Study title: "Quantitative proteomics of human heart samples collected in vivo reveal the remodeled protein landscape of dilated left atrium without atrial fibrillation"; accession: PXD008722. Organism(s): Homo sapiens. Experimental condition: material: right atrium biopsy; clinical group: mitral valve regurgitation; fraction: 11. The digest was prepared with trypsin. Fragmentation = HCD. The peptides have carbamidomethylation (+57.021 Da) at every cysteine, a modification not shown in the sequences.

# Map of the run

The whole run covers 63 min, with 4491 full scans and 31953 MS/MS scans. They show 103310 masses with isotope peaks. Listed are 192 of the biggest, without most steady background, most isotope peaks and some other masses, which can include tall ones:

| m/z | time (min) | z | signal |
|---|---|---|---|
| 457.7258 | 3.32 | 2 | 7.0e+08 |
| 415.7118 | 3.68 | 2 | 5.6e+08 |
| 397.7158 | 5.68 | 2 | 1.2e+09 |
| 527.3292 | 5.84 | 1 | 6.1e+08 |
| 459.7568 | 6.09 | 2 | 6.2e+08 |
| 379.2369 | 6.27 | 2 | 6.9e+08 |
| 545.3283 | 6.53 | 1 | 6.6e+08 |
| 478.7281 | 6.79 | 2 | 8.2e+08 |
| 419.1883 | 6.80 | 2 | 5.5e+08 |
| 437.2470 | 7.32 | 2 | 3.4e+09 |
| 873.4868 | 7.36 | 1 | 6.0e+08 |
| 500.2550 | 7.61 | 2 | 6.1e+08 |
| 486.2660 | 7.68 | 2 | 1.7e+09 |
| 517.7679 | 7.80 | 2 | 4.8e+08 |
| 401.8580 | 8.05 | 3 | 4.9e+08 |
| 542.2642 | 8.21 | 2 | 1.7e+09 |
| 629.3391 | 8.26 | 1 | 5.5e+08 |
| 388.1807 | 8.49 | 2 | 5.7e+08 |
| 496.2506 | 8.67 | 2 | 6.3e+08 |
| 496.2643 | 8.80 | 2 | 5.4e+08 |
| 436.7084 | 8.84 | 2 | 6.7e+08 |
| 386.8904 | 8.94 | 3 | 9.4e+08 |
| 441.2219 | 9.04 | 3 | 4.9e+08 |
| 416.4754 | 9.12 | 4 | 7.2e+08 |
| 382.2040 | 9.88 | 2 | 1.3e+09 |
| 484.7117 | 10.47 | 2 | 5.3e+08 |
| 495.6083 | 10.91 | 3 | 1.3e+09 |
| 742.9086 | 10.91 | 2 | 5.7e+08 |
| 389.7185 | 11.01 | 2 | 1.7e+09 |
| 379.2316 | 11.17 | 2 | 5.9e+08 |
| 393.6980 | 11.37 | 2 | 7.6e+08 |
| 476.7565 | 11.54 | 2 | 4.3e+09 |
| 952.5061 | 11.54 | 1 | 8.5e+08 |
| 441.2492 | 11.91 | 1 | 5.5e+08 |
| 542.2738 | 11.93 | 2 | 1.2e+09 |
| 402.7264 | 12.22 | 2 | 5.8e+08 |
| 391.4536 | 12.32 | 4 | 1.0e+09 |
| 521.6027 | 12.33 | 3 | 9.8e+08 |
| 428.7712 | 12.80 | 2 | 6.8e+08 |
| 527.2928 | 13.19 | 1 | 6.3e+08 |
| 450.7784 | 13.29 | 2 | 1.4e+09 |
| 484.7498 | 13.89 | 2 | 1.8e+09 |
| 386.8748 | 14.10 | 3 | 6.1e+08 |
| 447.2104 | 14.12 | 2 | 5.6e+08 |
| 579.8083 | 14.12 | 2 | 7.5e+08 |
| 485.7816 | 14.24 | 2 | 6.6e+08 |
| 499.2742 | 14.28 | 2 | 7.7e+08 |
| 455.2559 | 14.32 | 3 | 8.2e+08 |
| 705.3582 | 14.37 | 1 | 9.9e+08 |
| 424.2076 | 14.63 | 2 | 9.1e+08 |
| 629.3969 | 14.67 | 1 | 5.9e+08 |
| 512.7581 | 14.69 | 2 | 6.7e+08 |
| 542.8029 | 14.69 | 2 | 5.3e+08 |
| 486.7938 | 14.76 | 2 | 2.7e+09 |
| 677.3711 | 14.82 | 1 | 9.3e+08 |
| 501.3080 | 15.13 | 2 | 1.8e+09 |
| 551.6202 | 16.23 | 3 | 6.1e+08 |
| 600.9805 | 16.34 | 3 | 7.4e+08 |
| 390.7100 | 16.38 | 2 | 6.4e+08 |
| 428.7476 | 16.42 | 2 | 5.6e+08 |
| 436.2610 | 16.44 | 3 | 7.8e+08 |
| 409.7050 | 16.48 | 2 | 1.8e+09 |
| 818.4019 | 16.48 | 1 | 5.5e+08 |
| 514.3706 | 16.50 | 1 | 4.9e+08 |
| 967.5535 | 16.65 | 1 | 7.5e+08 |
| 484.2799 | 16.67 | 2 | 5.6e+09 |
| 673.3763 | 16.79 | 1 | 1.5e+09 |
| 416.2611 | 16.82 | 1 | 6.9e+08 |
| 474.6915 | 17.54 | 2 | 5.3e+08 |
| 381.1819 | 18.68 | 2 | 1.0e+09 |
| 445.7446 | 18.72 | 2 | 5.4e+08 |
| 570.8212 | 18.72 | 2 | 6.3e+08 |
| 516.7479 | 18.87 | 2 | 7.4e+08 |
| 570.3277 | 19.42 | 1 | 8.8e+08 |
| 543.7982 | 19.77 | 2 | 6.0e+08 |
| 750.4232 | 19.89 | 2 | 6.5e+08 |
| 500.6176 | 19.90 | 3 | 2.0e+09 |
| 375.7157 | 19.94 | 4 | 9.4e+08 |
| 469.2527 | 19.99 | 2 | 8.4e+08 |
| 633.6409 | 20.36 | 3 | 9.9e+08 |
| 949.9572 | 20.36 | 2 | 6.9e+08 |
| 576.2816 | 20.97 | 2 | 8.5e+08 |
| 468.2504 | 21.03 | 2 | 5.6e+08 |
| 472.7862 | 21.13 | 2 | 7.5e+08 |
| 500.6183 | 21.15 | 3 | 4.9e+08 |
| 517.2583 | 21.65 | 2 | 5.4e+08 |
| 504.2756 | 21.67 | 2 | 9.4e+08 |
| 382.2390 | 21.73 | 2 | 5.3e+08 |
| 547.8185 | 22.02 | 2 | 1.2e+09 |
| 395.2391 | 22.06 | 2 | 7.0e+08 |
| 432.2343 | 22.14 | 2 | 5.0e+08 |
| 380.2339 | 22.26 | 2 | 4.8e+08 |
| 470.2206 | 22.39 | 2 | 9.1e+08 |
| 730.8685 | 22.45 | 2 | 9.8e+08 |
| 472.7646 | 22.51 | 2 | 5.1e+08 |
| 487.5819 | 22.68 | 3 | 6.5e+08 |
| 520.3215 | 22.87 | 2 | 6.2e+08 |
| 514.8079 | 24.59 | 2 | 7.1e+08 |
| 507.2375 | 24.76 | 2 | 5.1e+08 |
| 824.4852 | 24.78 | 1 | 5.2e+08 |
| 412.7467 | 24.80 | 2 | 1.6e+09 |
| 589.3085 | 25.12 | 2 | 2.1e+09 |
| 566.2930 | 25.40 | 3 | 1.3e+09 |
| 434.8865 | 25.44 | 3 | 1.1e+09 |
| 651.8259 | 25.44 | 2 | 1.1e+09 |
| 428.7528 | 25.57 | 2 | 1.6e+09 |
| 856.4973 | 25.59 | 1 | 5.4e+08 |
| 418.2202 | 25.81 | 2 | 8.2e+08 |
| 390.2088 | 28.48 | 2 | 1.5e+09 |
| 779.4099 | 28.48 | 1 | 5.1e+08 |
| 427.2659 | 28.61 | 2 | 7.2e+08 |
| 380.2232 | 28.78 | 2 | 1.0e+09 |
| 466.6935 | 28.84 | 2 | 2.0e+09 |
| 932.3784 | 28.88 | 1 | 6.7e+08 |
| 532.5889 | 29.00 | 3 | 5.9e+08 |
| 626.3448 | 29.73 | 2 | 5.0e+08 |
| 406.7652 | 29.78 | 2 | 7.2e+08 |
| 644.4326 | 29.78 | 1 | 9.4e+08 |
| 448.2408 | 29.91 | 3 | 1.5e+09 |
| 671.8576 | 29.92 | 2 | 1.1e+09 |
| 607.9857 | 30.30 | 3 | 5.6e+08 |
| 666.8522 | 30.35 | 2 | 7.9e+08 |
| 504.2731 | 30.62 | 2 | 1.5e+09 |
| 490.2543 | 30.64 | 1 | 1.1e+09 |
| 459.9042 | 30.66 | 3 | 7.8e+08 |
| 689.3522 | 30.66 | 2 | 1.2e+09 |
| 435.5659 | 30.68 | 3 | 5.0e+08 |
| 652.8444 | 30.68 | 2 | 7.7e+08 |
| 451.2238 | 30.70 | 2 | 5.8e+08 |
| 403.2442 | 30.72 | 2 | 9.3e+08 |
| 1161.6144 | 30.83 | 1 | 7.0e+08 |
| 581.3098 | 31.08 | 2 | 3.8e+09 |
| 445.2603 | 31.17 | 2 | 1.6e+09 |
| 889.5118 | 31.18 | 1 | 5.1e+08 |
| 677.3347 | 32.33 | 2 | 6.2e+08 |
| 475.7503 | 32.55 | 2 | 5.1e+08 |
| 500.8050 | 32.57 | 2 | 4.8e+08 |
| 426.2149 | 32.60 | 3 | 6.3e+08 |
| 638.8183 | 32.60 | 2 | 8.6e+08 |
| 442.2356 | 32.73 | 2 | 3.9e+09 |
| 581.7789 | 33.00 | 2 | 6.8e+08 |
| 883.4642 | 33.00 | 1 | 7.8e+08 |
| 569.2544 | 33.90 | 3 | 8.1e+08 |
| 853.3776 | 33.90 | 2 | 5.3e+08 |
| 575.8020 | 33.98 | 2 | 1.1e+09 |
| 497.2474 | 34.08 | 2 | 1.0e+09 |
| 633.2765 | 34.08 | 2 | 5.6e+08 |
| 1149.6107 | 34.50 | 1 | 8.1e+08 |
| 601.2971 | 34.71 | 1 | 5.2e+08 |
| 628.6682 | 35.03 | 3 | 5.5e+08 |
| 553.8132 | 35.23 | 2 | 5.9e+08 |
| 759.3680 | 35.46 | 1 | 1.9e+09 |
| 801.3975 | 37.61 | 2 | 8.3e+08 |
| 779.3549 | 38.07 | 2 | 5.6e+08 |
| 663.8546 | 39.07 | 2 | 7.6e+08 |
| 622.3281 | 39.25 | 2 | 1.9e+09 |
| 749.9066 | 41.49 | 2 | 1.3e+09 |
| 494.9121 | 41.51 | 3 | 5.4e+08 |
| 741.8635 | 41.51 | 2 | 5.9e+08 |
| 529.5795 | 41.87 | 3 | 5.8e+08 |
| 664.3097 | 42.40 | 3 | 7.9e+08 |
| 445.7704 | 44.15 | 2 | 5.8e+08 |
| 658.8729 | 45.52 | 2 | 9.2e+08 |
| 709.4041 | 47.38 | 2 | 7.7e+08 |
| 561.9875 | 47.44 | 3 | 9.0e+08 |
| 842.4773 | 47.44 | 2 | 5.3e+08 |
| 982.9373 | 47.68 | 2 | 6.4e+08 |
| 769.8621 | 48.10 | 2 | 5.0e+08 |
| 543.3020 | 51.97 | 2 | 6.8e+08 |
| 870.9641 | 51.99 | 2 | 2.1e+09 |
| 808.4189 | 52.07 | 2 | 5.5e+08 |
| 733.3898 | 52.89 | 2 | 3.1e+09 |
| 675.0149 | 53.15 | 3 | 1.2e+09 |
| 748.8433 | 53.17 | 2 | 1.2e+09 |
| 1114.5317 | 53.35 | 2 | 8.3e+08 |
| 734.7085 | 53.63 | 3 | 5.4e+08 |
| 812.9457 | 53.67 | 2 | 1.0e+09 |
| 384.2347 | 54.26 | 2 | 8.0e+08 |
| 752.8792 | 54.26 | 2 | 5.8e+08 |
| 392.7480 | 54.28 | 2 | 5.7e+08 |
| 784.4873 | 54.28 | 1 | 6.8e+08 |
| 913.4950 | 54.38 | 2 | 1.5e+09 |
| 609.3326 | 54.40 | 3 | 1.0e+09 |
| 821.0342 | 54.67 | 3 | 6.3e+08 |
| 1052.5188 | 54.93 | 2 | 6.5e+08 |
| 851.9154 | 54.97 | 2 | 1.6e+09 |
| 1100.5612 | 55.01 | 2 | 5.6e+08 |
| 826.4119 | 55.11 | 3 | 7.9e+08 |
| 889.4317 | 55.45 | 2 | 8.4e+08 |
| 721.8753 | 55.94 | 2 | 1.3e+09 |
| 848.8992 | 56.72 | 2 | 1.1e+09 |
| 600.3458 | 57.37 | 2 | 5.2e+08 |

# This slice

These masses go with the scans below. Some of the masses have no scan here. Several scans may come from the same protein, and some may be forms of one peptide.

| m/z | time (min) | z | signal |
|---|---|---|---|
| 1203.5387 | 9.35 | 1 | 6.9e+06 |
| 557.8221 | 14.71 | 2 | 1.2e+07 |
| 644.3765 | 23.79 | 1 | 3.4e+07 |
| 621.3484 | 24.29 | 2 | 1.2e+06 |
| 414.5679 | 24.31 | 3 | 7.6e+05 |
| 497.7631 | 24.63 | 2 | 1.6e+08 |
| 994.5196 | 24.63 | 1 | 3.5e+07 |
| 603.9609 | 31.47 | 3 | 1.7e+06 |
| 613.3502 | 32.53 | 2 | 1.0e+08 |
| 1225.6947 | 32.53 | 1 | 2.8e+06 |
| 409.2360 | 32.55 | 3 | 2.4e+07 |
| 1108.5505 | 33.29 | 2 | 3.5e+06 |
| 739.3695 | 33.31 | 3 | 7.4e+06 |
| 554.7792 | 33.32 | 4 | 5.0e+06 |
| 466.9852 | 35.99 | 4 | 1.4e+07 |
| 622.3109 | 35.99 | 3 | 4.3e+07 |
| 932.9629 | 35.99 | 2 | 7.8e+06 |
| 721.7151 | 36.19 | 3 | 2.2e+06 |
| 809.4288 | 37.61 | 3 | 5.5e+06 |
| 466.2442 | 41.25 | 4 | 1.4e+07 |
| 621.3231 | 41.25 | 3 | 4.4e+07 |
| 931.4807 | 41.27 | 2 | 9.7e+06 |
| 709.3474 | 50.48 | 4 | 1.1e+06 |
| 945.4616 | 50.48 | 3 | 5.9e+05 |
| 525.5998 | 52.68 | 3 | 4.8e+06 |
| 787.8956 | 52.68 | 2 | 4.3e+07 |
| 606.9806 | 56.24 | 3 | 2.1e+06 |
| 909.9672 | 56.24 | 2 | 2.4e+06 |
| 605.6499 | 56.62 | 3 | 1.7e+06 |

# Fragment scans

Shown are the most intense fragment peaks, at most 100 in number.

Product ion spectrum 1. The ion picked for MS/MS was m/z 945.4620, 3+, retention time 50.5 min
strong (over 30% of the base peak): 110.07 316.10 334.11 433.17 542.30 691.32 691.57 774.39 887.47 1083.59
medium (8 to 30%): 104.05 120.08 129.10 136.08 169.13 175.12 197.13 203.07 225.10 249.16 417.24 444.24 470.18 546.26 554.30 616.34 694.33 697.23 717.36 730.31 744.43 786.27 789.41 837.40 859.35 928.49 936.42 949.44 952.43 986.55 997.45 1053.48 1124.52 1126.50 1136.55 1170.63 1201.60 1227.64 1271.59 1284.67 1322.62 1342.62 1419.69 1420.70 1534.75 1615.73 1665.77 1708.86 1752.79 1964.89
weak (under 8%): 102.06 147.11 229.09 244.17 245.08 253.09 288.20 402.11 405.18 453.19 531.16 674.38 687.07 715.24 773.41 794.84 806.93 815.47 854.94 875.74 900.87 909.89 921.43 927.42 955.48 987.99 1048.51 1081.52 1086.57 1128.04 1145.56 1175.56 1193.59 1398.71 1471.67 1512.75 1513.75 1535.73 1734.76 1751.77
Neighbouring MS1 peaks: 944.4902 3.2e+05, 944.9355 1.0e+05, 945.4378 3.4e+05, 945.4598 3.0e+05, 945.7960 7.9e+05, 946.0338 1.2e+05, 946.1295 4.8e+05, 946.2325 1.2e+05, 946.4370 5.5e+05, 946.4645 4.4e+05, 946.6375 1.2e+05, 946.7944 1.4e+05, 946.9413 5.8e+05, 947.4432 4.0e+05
Call: DSMVIQWHEPVNNGGSPVIGYHLER, 99%
Explained peaks: 1083.59 y9 | 774.39 y6 | 887.47 y7 | 110.07 H immonium | 334.11 b3 | 433.17 b4 | 542.30 y9^2 | 316.10 b3-H2O | 104.05 M immonium | 1126.50 b9 | 175.12 y1 | 554.30 y4 | 169.13 int PV-CO | 197.13 int PV | 136.08 Y immonium | 1322.62 b11 | 1284.67 y12 | 1708.86 y16 | 1201.60 y21^2 | 986.55 y8 | 1752.79 b16+i | 717.36 y5 | 444.24 y7^2 | 417.24 y3 | 546.26 b5 | 1170.63 y10 | 1136.55 y20-NH3^2 | 1227.64 y11 | 997.45 b8 | 203.07 b2 | 1751.77 b16 | 1398.71 y13 | 987.99 y18^2 | 1513.75 y14+i | 854.94 y16^2 | 405.18 a4 | 229.09 int NN | 453.19 int WHE | 1512.75 y14 | 102.06 E immonium
Probably mixed in: LYGSEAFATDFQDSAAAK, charge 2, m/z 946.44; its peaks: 147.11 y1 | 837.40 y8 | 1053.48 y10 | 1124.52 y11 | 1271.59 y12 | 1342.62 y13 | 1471.67 y14 | 1615.73 y16

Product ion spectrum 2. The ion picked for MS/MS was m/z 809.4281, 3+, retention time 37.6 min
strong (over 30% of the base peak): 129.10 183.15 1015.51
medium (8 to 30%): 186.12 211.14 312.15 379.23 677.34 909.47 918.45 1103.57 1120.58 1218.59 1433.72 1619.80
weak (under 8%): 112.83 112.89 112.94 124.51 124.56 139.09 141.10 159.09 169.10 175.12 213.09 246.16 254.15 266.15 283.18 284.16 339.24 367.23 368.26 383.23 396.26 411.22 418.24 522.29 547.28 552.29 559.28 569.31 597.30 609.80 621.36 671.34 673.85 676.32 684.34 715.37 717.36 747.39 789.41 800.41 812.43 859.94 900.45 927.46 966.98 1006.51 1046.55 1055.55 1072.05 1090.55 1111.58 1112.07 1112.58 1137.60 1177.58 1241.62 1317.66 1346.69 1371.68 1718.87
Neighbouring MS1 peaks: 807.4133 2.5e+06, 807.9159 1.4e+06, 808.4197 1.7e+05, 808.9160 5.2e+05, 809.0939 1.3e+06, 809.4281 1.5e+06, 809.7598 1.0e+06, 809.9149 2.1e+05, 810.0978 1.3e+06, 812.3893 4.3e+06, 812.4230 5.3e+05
Call: GKPIPDVVWSKDGKELEETAAR selected as M+1, 99%
Explained peaks: 1015.51 y18^2 | 183.15 int PI-CO | 1120.58 y20^2 | 186.12 b2 | 211.14 int PI | 312.15 int PDV | 1103.57 y10 | 909.47 y16^2 | 1433.72 y13 | 1218.59 y11 | 918.45 y8 | 379.23 b4-NH3 | 1619.80 y14 | 859.94 y15^2 | 411.22 int PDVV | 1006.51 y18-H2O^2 | 789.41 y7 | 396.26 b4 | 213.09 int PD | 1072.05 y19^2 | 717.36 y13^2 | 676.32 y6 | 1346.69 y12 | 547.28 y5 | 169.10 b2-NH3 | 966.98 y17^2 | 368.26 a4 | 1112.58 y20-NH3^2+i | 597.30 int PDVVW | 175.12 y1 | 418.24 y4 | 283.18 b3 | 266.15 b3-NH3 | 1112.07 y20-NH3^2 | 552.29 y10^2 | 747.39 y20^3 | 621.36 int PIPDVV | 1718.87 y15 | 673.85 y12^2 | 339.24 int KPI | 246.16 y2 | 684.34 int PDVVWS | 1090.55 b20^2 | 1111.58 y20-H2O^2 | 522.29 int PIPDV | 609.80 y11^2 | 1046.55 y9 | 900.45 y8-H2O | 159.09 W immonium

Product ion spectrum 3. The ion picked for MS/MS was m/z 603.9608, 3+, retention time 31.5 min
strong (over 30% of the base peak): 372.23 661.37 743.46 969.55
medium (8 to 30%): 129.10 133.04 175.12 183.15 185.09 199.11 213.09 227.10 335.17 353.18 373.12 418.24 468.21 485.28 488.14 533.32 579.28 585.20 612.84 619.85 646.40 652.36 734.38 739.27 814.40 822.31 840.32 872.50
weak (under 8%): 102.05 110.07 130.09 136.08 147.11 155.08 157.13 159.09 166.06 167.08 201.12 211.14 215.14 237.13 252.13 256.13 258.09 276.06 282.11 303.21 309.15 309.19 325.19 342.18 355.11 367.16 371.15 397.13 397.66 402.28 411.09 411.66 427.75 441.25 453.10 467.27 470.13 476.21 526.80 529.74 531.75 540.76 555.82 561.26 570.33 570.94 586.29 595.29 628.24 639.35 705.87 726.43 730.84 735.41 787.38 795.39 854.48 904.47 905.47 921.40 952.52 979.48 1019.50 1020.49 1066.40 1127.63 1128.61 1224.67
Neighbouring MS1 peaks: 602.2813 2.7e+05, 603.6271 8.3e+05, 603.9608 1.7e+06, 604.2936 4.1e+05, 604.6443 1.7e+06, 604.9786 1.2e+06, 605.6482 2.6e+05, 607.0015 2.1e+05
Call: DPCDPPGTPEPIMVKR selected as M+1, 98%
Explained peaks: 743.46 y6 | 661.37 y12^2 | 969.55 y8 | 372.23 y6^2 | 840.32 b8 | 533.32 y4 | 227.10 int PE | 488.14 b4 | 175.12 y1 | 185.09 a2 | 373.12 b3 | 199.11 int TP | 133.04 C(cam) immonium | 353.18 int PPGT | 652.36 y12-H2O^2 | 872.50 y7 | 213.09 b2 | 183.15 int PI-CO | 485.28 y8^2 | 646.40 y5 | 822.31 b8-H2O | 612.84 y11^2 | 585.20 b5 | 579.28 int PPGTPE | 739.27 b7 | 256.13 int PGT | 1224.67 y11 | 402.28 y3 | 1127.63 y10 | 526.80 y9-H2O^2 | 427.75 y7-H2O^2 | 211.14 int PI | 276.06 int CD | 303.21 y2 | 355.11 b3-H2O | 252.13 int PPG | 155.08 int PG | 258.09 int PC | 342.18 int PIM | 854.48 y7-H2O | 470.13 b4-H2O | 441.25 int PIMV | 1066.40 b10 | 102.05 E immonium | 367.16 int DPPG | 726.43 y6-NH3 | 952.52 y8-NH3

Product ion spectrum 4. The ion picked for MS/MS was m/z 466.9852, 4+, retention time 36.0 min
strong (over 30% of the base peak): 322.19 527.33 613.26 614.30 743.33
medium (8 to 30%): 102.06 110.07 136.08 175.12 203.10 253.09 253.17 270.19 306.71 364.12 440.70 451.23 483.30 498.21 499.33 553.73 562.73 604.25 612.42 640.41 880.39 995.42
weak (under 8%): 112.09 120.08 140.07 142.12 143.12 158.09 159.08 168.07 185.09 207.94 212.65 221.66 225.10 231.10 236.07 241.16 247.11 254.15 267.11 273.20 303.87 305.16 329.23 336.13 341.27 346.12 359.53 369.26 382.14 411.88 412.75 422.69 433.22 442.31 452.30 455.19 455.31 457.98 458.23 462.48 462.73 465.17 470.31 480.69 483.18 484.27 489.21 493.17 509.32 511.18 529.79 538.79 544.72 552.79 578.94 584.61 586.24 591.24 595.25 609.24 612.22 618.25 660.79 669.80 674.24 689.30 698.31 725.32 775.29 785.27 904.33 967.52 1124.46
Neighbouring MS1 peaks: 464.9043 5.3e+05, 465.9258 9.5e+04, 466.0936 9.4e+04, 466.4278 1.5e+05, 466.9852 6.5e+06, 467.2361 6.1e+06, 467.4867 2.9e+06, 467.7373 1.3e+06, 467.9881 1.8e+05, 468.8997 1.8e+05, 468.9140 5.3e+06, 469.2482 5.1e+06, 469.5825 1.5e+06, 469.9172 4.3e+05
Call: LRVTGLTEDHEYEFR, 99%
Explained peaks: 527.33 b5 | 613.26 y9^2 | 322.19 y2 | 743.33 y5 | 614.30 y4 | 110.07 H immonium | 440.70 y6^2 | 498.21 y7^2 | 553.73 y8-H2O^2 | 640.41 b6 | 253.17 b2-NH3 | 612.42 a6 | 880.39 y6 | 499.33 a5 | 270.19 b2 | 995.42 y7 | 562.73 y8^2 | 451.23 y3 | 203.10 int TE-CO | 175.12 y1 | 604.25 y9-H2O^2 | 253.09 int DH | 136.08 Y immonium | 102.06 E immonium | 364.12 int EDH-H2O | 382.14 int EDH | 509.32 b5-H2O | 967.52 b9-H2O | 470.31 b4 | 231.10 int TE | 489.21 y7-H2O^2 | 689.30 y11-H2O^2 | 725.32 y5-H2O | 369.26 b3 | 483.18 int TEDH | 341.27 a3 | 158.09 y1-NH3 | 305.16 y2-NH3 | 120.08 F immonium | 225.10 int DH-CO | 552.79 b10-H2O^2 | 267.11 int HE | 698.31 y11^2 | 462.73 prec-NH3^4 | 433.22 y3-H2O | 462.48 prec-H2O^4 | 1124.46 y8 | 442.31 a4 | 669.80 y10^2 | 112.09 R-NH3 immonium | 584.61 y14^3 | 452.30 b4-H2O | 346.12 int TED | 511.18 int EDHE | 660.79 y10-H2O^2 | 484.27 b9-H2O^2 | 159.08 int TG

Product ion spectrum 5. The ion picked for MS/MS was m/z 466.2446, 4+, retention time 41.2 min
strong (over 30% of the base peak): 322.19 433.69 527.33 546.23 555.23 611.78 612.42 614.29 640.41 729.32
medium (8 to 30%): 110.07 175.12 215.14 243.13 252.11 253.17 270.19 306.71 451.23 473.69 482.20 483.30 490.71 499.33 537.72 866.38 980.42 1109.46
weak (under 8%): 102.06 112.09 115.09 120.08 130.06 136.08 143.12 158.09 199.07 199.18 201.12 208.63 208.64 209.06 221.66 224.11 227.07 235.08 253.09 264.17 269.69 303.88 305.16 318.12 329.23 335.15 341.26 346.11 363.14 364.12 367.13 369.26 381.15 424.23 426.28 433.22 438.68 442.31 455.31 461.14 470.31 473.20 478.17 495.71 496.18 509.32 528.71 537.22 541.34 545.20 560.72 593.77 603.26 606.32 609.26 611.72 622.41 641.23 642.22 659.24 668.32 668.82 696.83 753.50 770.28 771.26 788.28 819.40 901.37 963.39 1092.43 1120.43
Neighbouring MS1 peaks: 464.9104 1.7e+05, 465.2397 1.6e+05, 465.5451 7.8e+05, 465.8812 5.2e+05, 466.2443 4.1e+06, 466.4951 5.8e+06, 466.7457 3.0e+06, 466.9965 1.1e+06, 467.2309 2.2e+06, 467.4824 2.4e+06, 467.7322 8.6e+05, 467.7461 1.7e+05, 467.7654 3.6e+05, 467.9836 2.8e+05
Call: LRVTGLIENHDYEFR, 99%
Explained peaks: 527.33 b5 | 640.41 b6 | 729.32 y5 | 612.42 a6 | 546.23 y8-H2O^2 | 322.19 y2 | 614.29 y4 | 611.78 y9^2 | 433.69 y6^2 | 555.23 y8^2 | 110.07 H immonium | 490.71 y7^2 | 866.38 y6 | 980.42 y7 | 253.17 b2-NH3 | 175.12 y1 | 499.33 a5 | 270.19 b2 | 482.20 y7-NH3^2 | 451.23 y3 | 1109.46 y8 | 215.14 int IE-CO | 243.13 int IE | 252.11 int NH | 603.26 y9-NH3^2 | 509.32 b5-H2O | 363.14 int ENH-H2O | 102.06 E immonium | 158.09 y1-NH3 | 470.31 b4 | 253.09 int HD | 120.08 F immonium | 136.08 Y immonium | 305.16 y2-NH3 | 381.15 int ENH | 369.26 b3 | 753.50 b7 | 341.26 a3 | 496.18 int ENHD | 112.09 R-NH3 immonium | 201.12 int VT | 367.13 int NHD | 963.39 y7-NH3 | 696.83 y11^2 | 224.11 int NH-CO | 442.31 a4 | 1092.43 y8-NH3 | 264.17 b5^2 | 545.20 int HDYE | 433.22 y3-H2O | 668.82 y10^2+i | 668.32 y10^2 | 622.41 b6-H2O

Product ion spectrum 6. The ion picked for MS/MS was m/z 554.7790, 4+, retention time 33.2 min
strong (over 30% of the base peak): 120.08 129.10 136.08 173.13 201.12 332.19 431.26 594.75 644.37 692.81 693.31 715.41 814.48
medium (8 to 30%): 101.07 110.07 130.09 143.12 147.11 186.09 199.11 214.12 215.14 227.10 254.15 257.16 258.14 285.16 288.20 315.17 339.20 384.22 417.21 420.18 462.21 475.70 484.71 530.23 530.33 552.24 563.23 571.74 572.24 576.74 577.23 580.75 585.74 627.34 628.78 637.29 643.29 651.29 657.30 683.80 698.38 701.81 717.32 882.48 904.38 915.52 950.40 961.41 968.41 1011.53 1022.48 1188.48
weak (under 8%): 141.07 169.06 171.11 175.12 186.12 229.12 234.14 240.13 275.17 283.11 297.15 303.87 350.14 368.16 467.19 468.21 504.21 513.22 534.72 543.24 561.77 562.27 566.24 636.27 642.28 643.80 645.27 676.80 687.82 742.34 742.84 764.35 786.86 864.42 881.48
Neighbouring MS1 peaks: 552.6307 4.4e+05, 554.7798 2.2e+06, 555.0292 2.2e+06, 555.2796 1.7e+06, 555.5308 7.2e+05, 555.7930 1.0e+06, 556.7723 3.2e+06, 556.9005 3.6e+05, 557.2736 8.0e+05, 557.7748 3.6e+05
Call: ETHKDDGGQYGITVANVVGQK, 99%
Explained peaks: 715.41 y7 | 431.26 y4 | 644.37 y6 | 332.19 y3 | 136.08 Y immonium | 201.12 int TV | 594.75 b11^2 | 693.31 b13-H2O^2+i | 692.81 b13-H2O^2 | 173.13 int TV-CO | 129.10 y1-H2O | 814.48 y8 | 530.33 y5 | 186.09 int GQ | 585.74 b11-H2O^2 | 147.11 y1 | 915.52 y9 | 698.38 y7-NH3 | 484.71 b9^2 | 285.16 int VAN | 651.29 b12^2 | 258.14 y2-NH3 | 968.41 b9 | 1188.48 b11 | 701.81 b13^2 | 110.07 H immonium | 101.07 Q immonium | 627.34 y6-NH3 | 475.70 b9-H2O^2 | 143.12 int GI-CO | 950.40 b9-H2O | 215.14 int IT | 257.16 y2-H2O | 130.09 y1-NH3 | 214.12 int NV | 315.17 y3-NH3 | 384.22 int VANV | 186.12 int NV-CO | 566.24 b10^2 | 350.14 b3-H2O | 275.17 y2 | 742.84 b14-NH3^2 | 642.28 b12-H2O^2 | 742.34 b14-H2O^2 | 786.86 b15^2 | 368.16 b3 | 171.11 int GI | 468.21 b13^3

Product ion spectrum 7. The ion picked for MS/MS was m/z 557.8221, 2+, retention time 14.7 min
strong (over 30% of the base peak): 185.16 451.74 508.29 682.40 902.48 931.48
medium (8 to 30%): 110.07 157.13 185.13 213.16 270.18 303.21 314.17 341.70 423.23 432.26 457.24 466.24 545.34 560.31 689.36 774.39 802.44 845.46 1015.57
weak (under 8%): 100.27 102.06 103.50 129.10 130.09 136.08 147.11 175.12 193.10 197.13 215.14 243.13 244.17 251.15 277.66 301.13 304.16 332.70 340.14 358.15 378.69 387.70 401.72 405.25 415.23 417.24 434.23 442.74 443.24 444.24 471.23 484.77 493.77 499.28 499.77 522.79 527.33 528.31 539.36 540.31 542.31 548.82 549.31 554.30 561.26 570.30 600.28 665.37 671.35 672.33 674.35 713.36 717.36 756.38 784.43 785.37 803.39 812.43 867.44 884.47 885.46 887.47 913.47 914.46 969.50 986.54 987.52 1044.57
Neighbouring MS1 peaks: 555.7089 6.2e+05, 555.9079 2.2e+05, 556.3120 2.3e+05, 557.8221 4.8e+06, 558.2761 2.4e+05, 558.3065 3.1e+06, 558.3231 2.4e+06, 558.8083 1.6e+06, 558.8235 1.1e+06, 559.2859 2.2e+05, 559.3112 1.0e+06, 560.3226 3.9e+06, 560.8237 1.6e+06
Call: VIGYHLERK, 99%
Explained peaks: 902.48 y7 | 185.16 a2 | 451.74 y7^2 | 682.40 y5 | 508.29 y8^2 | 341.70 y5^2 | 545.34 y4 | 213.16 b2 | 270.18 b3 | 432.26 y3 | 303.21 y2 | 423.23 y6^2 | 845.46 y6 | 1015.57 y8 | 110.07 H immonium | 129.10 y1-H2O | 885.46 y7-NH3 | 136.08 Y immonium | 358.15 int GYH | 243.13 int LE | 215.14 int LE-CO | 471.23 int IGYH | 542.31 a5 | 147.11 y1 | 570.30 b5 | 884.47 y7-H2O | 548.82 prec-H2O^2 | 499.28 y8-H2O^2 | 102.06 E immonium | 499.77 y8-NH3^2 | 665.37 b6-H2O | 549.31 prec-NH3^2 | 301.13 int YH | 442.74 y7-H2O^2 | 484.77 b8^2 | 812.43 b7 | 130.09 y1-NH3 | 528.31 y4-NH3 | 251.15 int HL | 784.43 a7 | 332.70 y5-H2O^2 | 415.23 b4-H2O | 527.33 y4-H2O
Probably mixed in: ALELEQERK, charge 2, m/z 558.31; its peaks: 185.13 b2 | 314.17 b3 | 560.31 y4 | 689.36 y5 | 802.44 y6 | 931.48 y7 | 969.50 b8 | 1044.57 y8

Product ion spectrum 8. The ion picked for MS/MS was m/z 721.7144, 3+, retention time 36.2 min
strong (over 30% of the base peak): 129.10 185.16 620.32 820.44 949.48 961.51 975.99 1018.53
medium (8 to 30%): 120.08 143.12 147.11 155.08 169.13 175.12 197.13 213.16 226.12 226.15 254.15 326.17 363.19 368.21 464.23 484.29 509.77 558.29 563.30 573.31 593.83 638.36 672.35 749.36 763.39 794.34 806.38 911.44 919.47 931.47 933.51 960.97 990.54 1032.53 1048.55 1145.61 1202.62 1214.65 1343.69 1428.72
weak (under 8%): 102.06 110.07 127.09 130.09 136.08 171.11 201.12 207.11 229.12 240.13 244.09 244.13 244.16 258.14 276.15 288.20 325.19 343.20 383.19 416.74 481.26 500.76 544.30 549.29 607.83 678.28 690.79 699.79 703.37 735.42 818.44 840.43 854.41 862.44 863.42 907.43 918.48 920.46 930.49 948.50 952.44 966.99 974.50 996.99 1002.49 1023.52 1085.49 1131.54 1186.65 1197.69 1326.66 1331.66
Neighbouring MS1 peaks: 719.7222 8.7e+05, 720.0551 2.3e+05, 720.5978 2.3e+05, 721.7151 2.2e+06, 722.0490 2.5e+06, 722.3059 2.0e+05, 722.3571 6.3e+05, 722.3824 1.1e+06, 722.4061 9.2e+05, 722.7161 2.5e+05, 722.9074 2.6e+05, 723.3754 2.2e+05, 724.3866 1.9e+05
Call: VLDRPGPPEGPVQ(+0.98)VTGVTSEK, 99%
Explained peaks: 1018.53 b10 | 949.48 y9 | 820.44 y8 | 961.51 b9 | 620.32 y6 | 975.99 y19^2 | 185.16 a2 | 129.10 y1-H2O | 464.23 y4 | 484.29 b4 | 638.36 b6 | 1048.55 y10 | 169.13 int PV-CO | 368.21 b7^2 | 933.51 a9 | 155.08 int PG | 558.29 b11^2 | 931.47 y9-H2O | 573.31 y11^2 | 1032.53 y20^2 | 147.11 y1 | 1145.61 y11 | 1202.62 y12 | 363.19 y3 | 1214.65 b12 | 213.16 b2 | 1343.69 b13 | 509.77 b10^2 | 672.35 b13^2 | 197.13 int PV | 763.39 y15^2 | 326.17 int PVQ(+0.98) | 990.54 a10 | 254.15 int GPV | 563.30 y5 | 1428.72 y14 | 258.14 y2-H2O | 201.12 int VT | 607.83 b12^2 | 127.09 int PG-CO | 735.42 b7 | 383.19 int EGPV | 130.09 y1-NH3 | 1186.65 a12 | 966.99 y19-H2O^2 | 102.06 E immonium | 481.26 b9^2 | 229.12 int LD | 840.43 y17^2 | 276.15 y2 | 500.76 b10-H2O^2 | 1331.66 y13 | 1326.66 b13-NH3 | 918.48 y18^2 | 1023.52 y20-H2O^2 | 549.29 b11-H2O^2 | 416.74 b8^2

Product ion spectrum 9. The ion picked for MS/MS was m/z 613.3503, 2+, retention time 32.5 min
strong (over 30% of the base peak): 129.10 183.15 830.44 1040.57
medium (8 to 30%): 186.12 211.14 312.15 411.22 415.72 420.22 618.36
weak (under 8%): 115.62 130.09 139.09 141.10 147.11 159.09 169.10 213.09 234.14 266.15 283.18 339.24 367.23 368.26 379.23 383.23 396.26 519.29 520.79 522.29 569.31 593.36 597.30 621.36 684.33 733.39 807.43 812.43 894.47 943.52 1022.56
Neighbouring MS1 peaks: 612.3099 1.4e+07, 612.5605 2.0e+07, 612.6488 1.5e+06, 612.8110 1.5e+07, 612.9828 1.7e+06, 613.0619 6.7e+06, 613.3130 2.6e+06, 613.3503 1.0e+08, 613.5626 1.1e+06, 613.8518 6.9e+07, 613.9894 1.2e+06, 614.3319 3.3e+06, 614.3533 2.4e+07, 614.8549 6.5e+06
Call: GKPIPDVVWSK, 99%
Explained peaks: 830.44 y7 | 129.10 y1-H2O | 183.15 int PI-CO | 1040.57 y9 | 186.12 b2 | 211.14 int PI | 420.22 y3 | 415.72 y7^2 | 411.22 int PDVV | 312.15 int PDV | 618.36 y5 | 597.30 int PDVVW | 519.29 y4 | 169.10 b2-NH3 | 943.52 y8 | 379.23 b4-NH3 | 621.36 int PIPDVV | 234.14 y2 | 522.29 int PIPDV | 147.11 y1 | 684.33 int PDVVWS | 812.43 y7-H2O | 213.09 int PD | 396.26 b4 | 733.39 y6 | 368.26 a4 | 283.18 b3 | 159.09 W immonium | 520.79 y9^2 | 266.15 b3-NH3 | 339.24 int KPI | 130.09 y1-NH3 | 1022.56 y9-H2O

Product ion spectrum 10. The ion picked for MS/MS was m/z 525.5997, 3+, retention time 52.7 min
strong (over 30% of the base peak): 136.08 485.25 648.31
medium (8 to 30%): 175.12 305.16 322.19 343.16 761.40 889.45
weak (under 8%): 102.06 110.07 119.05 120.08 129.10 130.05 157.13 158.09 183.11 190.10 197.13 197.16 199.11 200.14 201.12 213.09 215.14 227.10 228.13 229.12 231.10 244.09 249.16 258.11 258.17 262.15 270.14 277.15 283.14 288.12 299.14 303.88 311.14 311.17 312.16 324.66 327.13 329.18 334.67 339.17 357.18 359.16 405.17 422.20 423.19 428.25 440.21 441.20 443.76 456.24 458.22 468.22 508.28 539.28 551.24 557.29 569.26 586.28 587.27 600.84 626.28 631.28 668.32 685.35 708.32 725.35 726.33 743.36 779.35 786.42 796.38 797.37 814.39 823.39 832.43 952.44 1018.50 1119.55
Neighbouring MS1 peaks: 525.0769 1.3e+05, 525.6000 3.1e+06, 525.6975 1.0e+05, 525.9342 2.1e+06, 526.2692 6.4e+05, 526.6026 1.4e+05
Call: VENLTEGAIYYFR, 99%
Explained peaks: 648.31 y4 | 485.25 y3 | 136.08 Y immonium | 761.40 y5 | 322.19 y2 | 175.12 y1 | 889.45 y7 | 343.16 b3 | 305.16 y2-NH3 | 201.12 a2 | 229.12 b2 | 299.14 int YY-CO | 102.06 E immonium | 814.39 b8 | 1119.55 y9 | 1018.50 y8 | 796.38 b8-H2O | 797.37 b8-NH3 | 743.36 b7 | 200.14 int NL-CO | 249.16 int IY-CO | 832.43 y6 | 468.22 y3-NH3 | 456.24 b4 | 539.28 b5-H2O | 726.33 b7-NH3 | 311.17 int NLT-H2O | 631.28 y4-NH3 | 120.08 F immonium | 725.35 b7-H2O | 244.09 int EN | 228.13 int NL | 668.32 b6-H2O | 327.13 int YY | 324.66 y4^2 | 288.12 int TEG | 357.18 int ENL | 428.25 a4 | 158.09 y1-NH3 | 283.14 int YF-CO | 277.15 int IY | 557.29 b5 | 339.17 int ENL-H2O | 359.16 int TEGA | 329.18 int NLT | 458.22 int ENLT | 213.09 int TE-H2O | 231.10 int TE | 311.14 int YF | 258.11 int EGA | 197.13 int LT-H2O | 215.14 int LT

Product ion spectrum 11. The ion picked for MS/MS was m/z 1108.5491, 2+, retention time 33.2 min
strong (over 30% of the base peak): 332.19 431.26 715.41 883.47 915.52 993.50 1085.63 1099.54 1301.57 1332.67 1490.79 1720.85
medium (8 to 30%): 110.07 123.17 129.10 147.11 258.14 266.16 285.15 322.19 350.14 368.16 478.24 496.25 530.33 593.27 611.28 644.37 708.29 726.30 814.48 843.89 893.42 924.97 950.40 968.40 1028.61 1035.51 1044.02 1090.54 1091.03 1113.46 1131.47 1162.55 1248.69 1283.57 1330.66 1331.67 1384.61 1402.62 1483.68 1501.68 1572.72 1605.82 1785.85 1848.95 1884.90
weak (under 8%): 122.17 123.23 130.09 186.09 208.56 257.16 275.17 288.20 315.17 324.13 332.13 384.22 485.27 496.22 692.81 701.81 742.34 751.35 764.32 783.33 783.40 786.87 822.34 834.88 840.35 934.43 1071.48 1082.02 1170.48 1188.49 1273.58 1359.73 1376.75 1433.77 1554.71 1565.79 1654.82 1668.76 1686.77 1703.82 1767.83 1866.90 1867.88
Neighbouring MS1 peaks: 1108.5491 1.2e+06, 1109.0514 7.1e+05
The same neutral mass as scan 6, in a different charge state and at about the same time. The peaks in common include scan 6's y2, y3, y4, y5, y6, y7, y8 and y9.
Call: ETHKDDGGQYGITVANVVGQK, 99%
Explained peaks: 1099.54 prec-H2O^2 | 332.19 y3 | 915.52 y9 | 715.41 y7 | 431.26 y4 | 1085.63 y11 | 993.50 y19^2 | 1720.85 y17 | 1490.79 y15 | 1301.57 b12 | 1248.69 y12 | 726.30 b6 | 924.97 y18^2 | 644.37 y6 | 368.16 b3 | 814.48 y8 | 1605.82 y16 | 1501.68 b14 | 1131.47 b10 | 266.16 int HK | 968.40 b9 | 1884.90 b18 | 350.14 b3-H2O | 530.33 y5 | 496.25 b4 | 110.07 H immonium | 478.24 b4-H2O | 129.10 y1-H2O | 1785.85 b17 | 611.28 b5 | 950.40 b9-H2O | 893.42 b17^2 | 1283.57 b12-H2O | 1572.72 b15 | 147.11 y1 | 1044.02 y20^2 | 1113.46 b10-H2O | 1483.68 b14-H2O | 708.29 b6-H2O | 593.27 b5-H2O | 1848.95 y18 | 258.14 y2-NH3 | 1384.61 b13-H2O | 843.89 b16^2 | 1028.61 y10 | 1402.62 b13 | 285.15 int VAN | 1188.49 b11 | 1866.90 b18-H2O | 1686.77 b16 | 1767.83 b17-H2O | 834.88 b16-H2O^2 | 1433.77 y14 | 257.16 y2-H2O | 1273.58 a12 | 1376.75 y13 | 275.17 y2 | 742.34 b14-H2O^2 | 692.81 b13-H2O^2 | 840.35 b8 | 783.33 b7 | 701.81 b13^2 | 786.87 b15^2 | 751.35 b14^2 | 822.34 b8-H2O | 1554.71 b15-H2O | 384.22 int VANV | 496.22 int HKDD | 186.09 int GQ | 315.17 y3-NH3 | 1359.73 y13-NH3 | 1867.88 b18-NH3 | 1703.82 y17-NH3 | 1170.48 b11-H2O | 1668.76 b16-H2O | 130.09 y1-NH3

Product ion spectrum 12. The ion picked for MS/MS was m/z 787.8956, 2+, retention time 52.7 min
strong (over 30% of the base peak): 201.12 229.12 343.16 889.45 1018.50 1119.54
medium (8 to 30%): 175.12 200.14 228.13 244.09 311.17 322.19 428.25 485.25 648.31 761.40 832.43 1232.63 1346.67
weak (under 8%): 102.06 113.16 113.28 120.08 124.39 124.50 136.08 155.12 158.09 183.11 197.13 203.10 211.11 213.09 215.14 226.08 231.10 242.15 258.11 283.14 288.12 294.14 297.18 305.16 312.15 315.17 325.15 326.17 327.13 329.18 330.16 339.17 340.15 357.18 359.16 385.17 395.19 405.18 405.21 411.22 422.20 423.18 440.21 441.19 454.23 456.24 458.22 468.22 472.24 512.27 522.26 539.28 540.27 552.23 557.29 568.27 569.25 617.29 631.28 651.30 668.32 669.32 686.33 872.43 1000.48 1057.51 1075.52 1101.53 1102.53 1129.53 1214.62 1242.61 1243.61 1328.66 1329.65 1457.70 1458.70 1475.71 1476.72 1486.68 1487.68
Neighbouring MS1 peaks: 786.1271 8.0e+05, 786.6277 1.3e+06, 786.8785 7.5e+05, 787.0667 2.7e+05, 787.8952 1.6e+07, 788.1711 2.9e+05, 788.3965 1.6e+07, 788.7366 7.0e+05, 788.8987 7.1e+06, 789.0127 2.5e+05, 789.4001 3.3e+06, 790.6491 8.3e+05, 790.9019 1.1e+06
The same neutral mass as scan 10, at another charge and at about the same time. Recurring here: that scan's y2, y3, y4, y5, y6, y7, y8 and y9.
Call: VENLTEGAIYYFR, 99%
Explained peaks: 1119.54 y9 | 889.45 y7 | 1018.50 y8 | 343.16 b3 | 229.12 b2 | 201.12 a2 | 648.31 y4 | 1346.67 y11 | 200.14 int NL-CO | 1232.63 y10 | 761.40 y5 | 175.12 y1 | 244.09 int EN | 485.25 y3 | 832.43 y6 | 228.13 int NL | 311.17 int NLT-H2O | 322.19 y2 | 428.25 a4 | 440.21 int IYY | 226.08 int EN-H2O | 305.16 y2-NH3 | 1000.48 y8-H2O | 1329.65 y11-NH3 | 456.24 b4 | 329.18 int NLT | 357.18 int ENL | 468.22 y3-NH3 | 631.28 y4-NH3 | 339.17 int ENL-H2O | 102.06 E immonium | 1102.53 y9-H2O+i | 1101.53 y9-H2O | 1458.70 y12-NH3 | 327.13 int YY | 1476.72 y12+i | 359.16 int TEGA | 668.32 b6-H2O | 242.15 int GAI | 215.14 int LT | 136.08 Y immonium | 557.29 b5 | 1214.62 y10-H2O | 1475.71 y12 | 211.11 b2-H2O | 231.10 int TE | 539.28 b5-H2O | 458.22 int ENLT | 288.12 int TEG | 1328.66 y11-H2O | 213.09 int TE-H2O | 158.09 y1-NH3 | 872.43 y7-NH3 | 315.17 a3 | 258.11 int EGA | 197.13 int LT-H2O | 1457.70 y12-H2O | 325.15 b3-H2O | 120.08 F immonium | 203.10 int TE-CO | 686.33 b6 | 405.21 int GAIY

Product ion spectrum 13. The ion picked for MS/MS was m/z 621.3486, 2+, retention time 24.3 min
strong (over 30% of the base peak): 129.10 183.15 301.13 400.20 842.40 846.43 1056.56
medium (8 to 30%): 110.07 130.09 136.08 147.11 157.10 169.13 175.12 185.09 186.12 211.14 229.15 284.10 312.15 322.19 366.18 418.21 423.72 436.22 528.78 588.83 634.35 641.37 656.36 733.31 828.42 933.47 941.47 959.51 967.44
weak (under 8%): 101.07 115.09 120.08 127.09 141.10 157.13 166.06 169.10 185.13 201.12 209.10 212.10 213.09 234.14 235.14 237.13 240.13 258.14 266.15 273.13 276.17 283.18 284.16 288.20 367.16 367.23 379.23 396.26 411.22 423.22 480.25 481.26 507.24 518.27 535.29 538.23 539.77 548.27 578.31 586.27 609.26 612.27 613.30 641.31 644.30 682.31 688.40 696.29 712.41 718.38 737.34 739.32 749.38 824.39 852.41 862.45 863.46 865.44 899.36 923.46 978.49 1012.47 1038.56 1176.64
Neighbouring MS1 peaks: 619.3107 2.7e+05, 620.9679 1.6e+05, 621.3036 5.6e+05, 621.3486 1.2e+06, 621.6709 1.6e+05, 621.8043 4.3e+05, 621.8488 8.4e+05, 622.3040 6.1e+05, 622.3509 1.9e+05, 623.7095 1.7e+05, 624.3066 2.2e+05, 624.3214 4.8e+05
Compared with scan 9, the neutral mass is about 16.00 Da heavier. Shared peaks include that scan's b2, b3, b4, y1 and y2. Shifted by that mass: scan 9's y3 to 436.22, y4 to 535.29, y5 to 634.35, y6 to 749.38, y7 to 846.43.
Call: GKPIPDVVW(+15.99)SK, 90%
Explained peaks: 129.10 y1-H2O | 846.43 y7 | 1056.56 y9 | 186.12 b2 | 147.11 y1 | 423.72 y7^2 | 436.22 y3 | 418.21 y3-H2O | 312.15 int PDV | 634.35 y5 | 828.42 y7-H2O | 130.09 y1-NH3 | 169.10 b2-NH3 | 613.30 int PDVVW(+15.99) | 411.22 int PDVV | 535.29 y4 | 234.14 y2 | 379.23 b4-NH3 | 1038.56 y9-H2O | 266.15 b3-NH3 | 423.22 int PIPD | 396.26 b4 | 283.18 b3 | 749.38 y6

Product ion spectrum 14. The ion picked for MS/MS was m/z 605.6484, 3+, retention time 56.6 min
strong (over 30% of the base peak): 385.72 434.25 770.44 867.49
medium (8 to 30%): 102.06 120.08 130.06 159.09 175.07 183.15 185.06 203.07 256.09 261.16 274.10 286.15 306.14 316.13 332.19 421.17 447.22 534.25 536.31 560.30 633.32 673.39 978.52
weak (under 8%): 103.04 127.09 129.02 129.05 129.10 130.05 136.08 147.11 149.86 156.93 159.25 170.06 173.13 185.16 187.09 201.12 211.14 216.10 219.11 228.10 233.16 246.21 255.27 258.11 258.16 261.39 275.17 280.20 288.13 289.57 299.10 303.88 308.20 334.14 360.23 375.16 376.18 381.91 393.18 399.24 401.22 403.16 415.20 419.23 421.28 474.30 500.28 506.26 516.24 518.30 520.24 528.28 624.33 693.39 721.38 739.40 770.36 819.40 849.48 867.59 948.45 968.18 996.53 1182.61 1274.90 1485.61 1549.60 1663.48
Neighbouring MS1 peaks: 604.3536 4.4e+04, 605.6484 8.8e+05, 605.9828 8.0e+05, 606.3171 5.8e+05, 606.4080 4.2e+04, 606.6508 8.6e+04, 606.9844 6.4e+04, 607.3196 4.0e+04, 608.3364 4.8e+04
Call: DSAFLVWEPPIIDGGAK, 99%
Explained peaks: 867.49 y9 | 434.25 y9^2 | 770.44 y8 | 385.72 y8^2 | 332.19 y4 | 159.09 W immonium | 560.30 y6 | 256.09 b3-H2O | 274.10 b3 | 421.17 b4 | 120.08 F immonium | 447.22 y5 | 185.06 b2-H2O | 534.25 b5 | 102.06 E immonium | 183.15 int PI-CO | 673.39 y7 | 175.07 a2 | 633.32 b6 | 536.31 int PPIID | 316.13 int WE | 203.07 b2 | 261.16 int FL | 978.52 y10-H2O | 286.15 int VW | 306.14 int SAF | 1182.61 y11 | 516.24 b5-H2O | 211.14 int PI | 996.53 y10 | 849.48 y9-H2O | 129.10 y1-H2O | 219.11 int AF | 233.16 int FL-CO | 288.13 int WE-CO | 308.20 int PPI | 948.45 b8 | 421.28 int PPII | 819.40 b7 | 393.18 a4 | 419.23 int SAFL | 147.11 y1 | 506.26 a5 | 528.28 int LVWE | 360.23 int FLV | 275.17 y3 | 399.24 int LVW | 415.20 int VWE | 258.16 int VW-CO | 403.16 b4-H2O | 201.12 y2-NH3

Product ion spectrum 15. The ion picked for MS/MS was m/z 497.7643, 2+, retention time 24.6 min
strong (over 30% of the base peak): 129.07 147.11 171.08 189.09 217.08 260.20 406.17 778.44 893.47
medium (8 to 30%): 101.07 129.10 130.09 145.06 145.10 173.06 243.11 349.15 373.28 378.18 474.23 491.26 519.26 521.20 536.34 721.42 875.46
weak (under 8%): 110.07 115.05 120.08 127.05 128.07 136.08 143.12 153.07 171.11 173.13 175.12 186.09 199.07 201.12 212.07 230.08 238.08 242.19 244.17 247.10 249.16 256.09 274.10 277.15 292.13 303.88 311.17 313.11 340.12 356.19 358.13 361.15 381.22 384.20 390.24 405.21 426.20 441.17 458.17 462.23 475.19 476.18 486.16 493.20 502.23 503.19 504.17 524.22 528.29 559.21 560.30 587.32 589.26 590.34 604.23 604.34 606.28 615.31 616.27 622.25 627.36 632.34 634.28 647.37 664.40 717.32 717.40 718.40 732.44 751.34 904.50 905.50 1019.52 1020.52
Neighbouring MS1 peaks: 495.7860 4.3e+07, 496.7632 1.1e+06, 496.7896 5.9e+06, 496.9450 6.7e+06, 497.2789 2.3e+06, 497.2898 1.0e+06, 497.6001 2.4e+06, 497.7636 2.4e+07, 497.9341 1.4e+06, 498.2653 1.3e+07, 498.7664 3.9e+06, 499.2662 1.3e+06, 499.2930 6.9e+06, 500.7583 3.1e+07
Call: TDGGQYILK, 99%
Explained peaks: 778.44 y7 | 189.09 a2 | 217.08 b2 | 893.47 y8 | 147.11 y1 | 260.20 y2 | 406.17 int GGQY | 129.10 y1-H2O | 243.11 int GGQ | 536.34 y4 | 130.09 y1-NH3 | 373.28 y3 | 721.42 y6 | 101.07 Q immonium | 173.06 int DG | 875.46 y8-H2O | 145.06 int DG-CO | 349.15 int GQY | 277.15 int YI | 604.23 b6-H2O | 358.13 int DGGQ | 249.16 int YI-CO | 256.09 b3-H2O | 186.09 int GQ | 274.10 b3 | 313.11 b4-H2O | 664.40 y5 | 647.37 y5-NH3 | 242.19 y2-H2O | 199.07 b2-H2O | 136.08 Y immonium | 462.23 int GQYI | 717.32 b7-H2O | 441.17 b5-H2O | 115.05 int GG | 405.21 int QYI | 230.08 int DGG | 292.13 int QY | 390.24 int YIL | 622.25 b6

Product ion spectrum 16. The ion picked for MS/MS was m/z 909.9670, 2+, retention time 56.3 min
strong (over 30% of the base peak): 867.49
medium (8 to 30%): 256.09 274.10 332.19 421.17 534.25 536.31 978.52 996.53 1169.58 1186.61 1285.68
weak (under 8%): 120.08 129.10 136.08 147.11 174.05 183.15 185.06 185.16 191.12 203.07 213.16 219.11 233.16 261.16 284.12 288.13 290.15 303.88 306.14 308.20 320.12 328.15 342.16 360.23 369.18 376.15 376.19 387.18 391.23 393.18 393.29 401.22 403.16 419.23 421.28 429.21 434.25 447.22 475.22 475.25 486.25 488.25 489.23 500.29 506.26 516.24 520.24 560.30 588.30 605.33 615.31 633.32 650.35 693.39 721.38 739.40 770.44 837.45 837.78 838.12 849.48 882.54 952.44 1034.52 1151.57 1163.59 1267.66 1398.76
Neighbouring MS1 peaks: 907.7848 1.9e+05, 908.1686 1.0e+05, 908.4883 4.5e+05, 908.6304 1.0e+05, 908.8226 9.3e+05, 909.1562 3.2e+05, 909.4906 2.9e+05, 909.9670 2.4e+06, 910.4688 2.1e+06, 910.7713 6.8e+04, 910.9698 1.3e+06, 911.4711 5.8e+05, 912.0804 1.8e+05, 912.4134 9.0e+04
Relative to scan 14, this peptide measures about 4.00 Da heavier. Recurring here: scan 14's y1, y4, y5, y6, y8, y9, y9^2 and y10. Moved by the same mass: that scan's b8 to 952.44, y11 to 1186.61.
Call: DSAFLVW(+3.99)EPPIIDGGAK, 90%
Explained peaks: 867.49 y9 | 1186.61 y11 | 421.17 b4 | 274.10 b3 | 1285.68 y12 | 534.25 b5 | 256.09 b3-H2O | 996.53 y10 | 1169.58 y11-NH3 | 536.31 int PPIID | 332.19 y4 | 978.52 y10-H2O | 120.08 F immonium | 447.22 y5 | 770.44 y8 | 560.30 y6 | 849.48 y9-H2O | 393.18 a4 | 506.26 a5 | 516.24 b5-H2O | 1398.76 y13 | 261.16 int FL | 306.14 int SAF | 633.32 b6 | 185.06 b2-H2O | 421.28 int PPII | 403.16 b4-H2O | 129.10 y1-H2O | 419.23 int SAFL | 308.20 int PPI | 233.16 int FL-CO | 219.11 int AF | 213.16 int LV | 185.16 int LV-CO | 615.31 b6-H2O | 605.33 a6 | 320.12 int W(+3.99)E | 147.11 y1 | 290.15 int VW(+3.99) | 288.13 int SAF-H2O | 434.25 y9^2 | 191.12 int AF-CO | 1267.66 y12-H2O | 429.21 y5-H2O | 203.07 b2 | 952.44 b8 | 360.23 int FLV

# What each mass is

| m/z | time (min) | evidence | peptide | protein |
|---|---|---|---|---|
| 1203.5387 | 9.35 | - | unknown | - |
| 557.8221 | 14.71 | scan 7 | VIGYHLERK | TTN |
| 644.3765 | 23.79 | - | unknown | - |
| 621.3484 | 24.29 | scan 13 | GKPIPDVVW(+15.99)SK | TTN |
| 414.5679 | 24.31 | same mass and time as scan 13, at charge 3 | GKPIPDVVW(+15.99)SK | TTN |
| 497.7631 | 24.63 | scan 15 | TDGGQYILK | TTN |
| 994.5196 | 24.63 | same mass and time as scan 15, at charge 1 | TDGGQYILK | TTN |
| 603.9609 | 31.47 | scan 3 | DPCDPPGTPEPIMVKR selected as M+1 | TTN |
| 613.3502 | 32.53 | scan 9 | GKPIPDVVWSK | TTN |
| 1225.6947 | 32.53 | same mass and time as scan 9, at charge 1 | GKPIPDVVWSK | TTN |
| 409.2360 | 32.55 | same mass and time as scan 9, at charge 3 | GKPIPDVVWSK | TTN |
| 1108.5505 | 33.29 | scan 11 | ETHKDDGGQYGITVANVVGQK | TTN |
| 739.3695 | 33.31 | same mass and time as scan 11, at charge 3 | ETHKDDGGQYGITVANVVGQK | TTN |
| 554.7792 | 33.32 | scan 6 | ETHKDDGGQYGITVANVVGQK | TTN |
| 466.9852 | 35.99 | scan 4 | LRVTGLTEDHEYEFR | TTN |
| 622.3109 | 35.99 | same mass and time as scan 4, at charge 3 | LRVTGLTEDHEYEFR | TTN |
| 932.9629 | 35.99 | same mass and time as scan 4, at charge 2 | LRVTGLTEDHEYEFR | TTN |
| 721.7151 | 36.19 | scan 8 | VLDRPGPPEGPVQ(+0.98)VTGVTSEK | TTN |
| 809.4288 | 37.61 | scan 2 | GKPIPDVVWSKDGKELEETAAR selected as M+1 | TTN |
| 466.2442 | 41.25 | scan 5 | LRVTGLIENHDYEFR | TTN |
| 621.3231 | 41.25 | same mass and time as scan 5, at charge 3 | LRVTGLIENHDYEFR | TTN |
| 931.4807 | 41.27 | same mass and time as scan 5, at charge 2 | LRVTGLIENHDYEFR | TTN |
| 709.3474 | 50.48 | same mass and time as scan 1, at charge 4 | DSMVIQWHEPVNNGGSPVIGYHLER | TTN |
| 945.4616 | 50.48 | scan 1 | DSMVIQWHEPVNNGGSPVIGYHLER | TTN |
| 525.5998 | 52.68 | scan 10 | VENLTEGAIYYFR | TTN |
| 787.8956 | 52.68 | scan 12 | VENLTEGAIYYFR | TTN |
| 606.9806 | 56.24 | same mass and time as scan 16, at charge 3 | DSAFLVW(+3.99)EPPIIDGGAK | TTN |
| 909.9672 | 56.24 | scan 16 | DSAFLVW(+3.99)EPPIIDGGAK | TTN |
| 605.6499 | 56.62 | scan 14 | DSAFLVWEPPIIDGGAK | TTN |

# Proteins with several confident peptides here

- Scans 1, 2, 3, 4, 5, 6, 7, 8, 9, 10, 11, 12, 13, 14, 15 and 16: 12 peptides of Titin (TTN, Q8WZ42). These scans cover residues 23299-23307, 23723-23737, 24218-24238, 24364-24388, 24446-24461, 24642-24662, 24805-24819, 25057-25073, 25103-25115, 25660-25681 and 25701-25709 of its 34350 residues.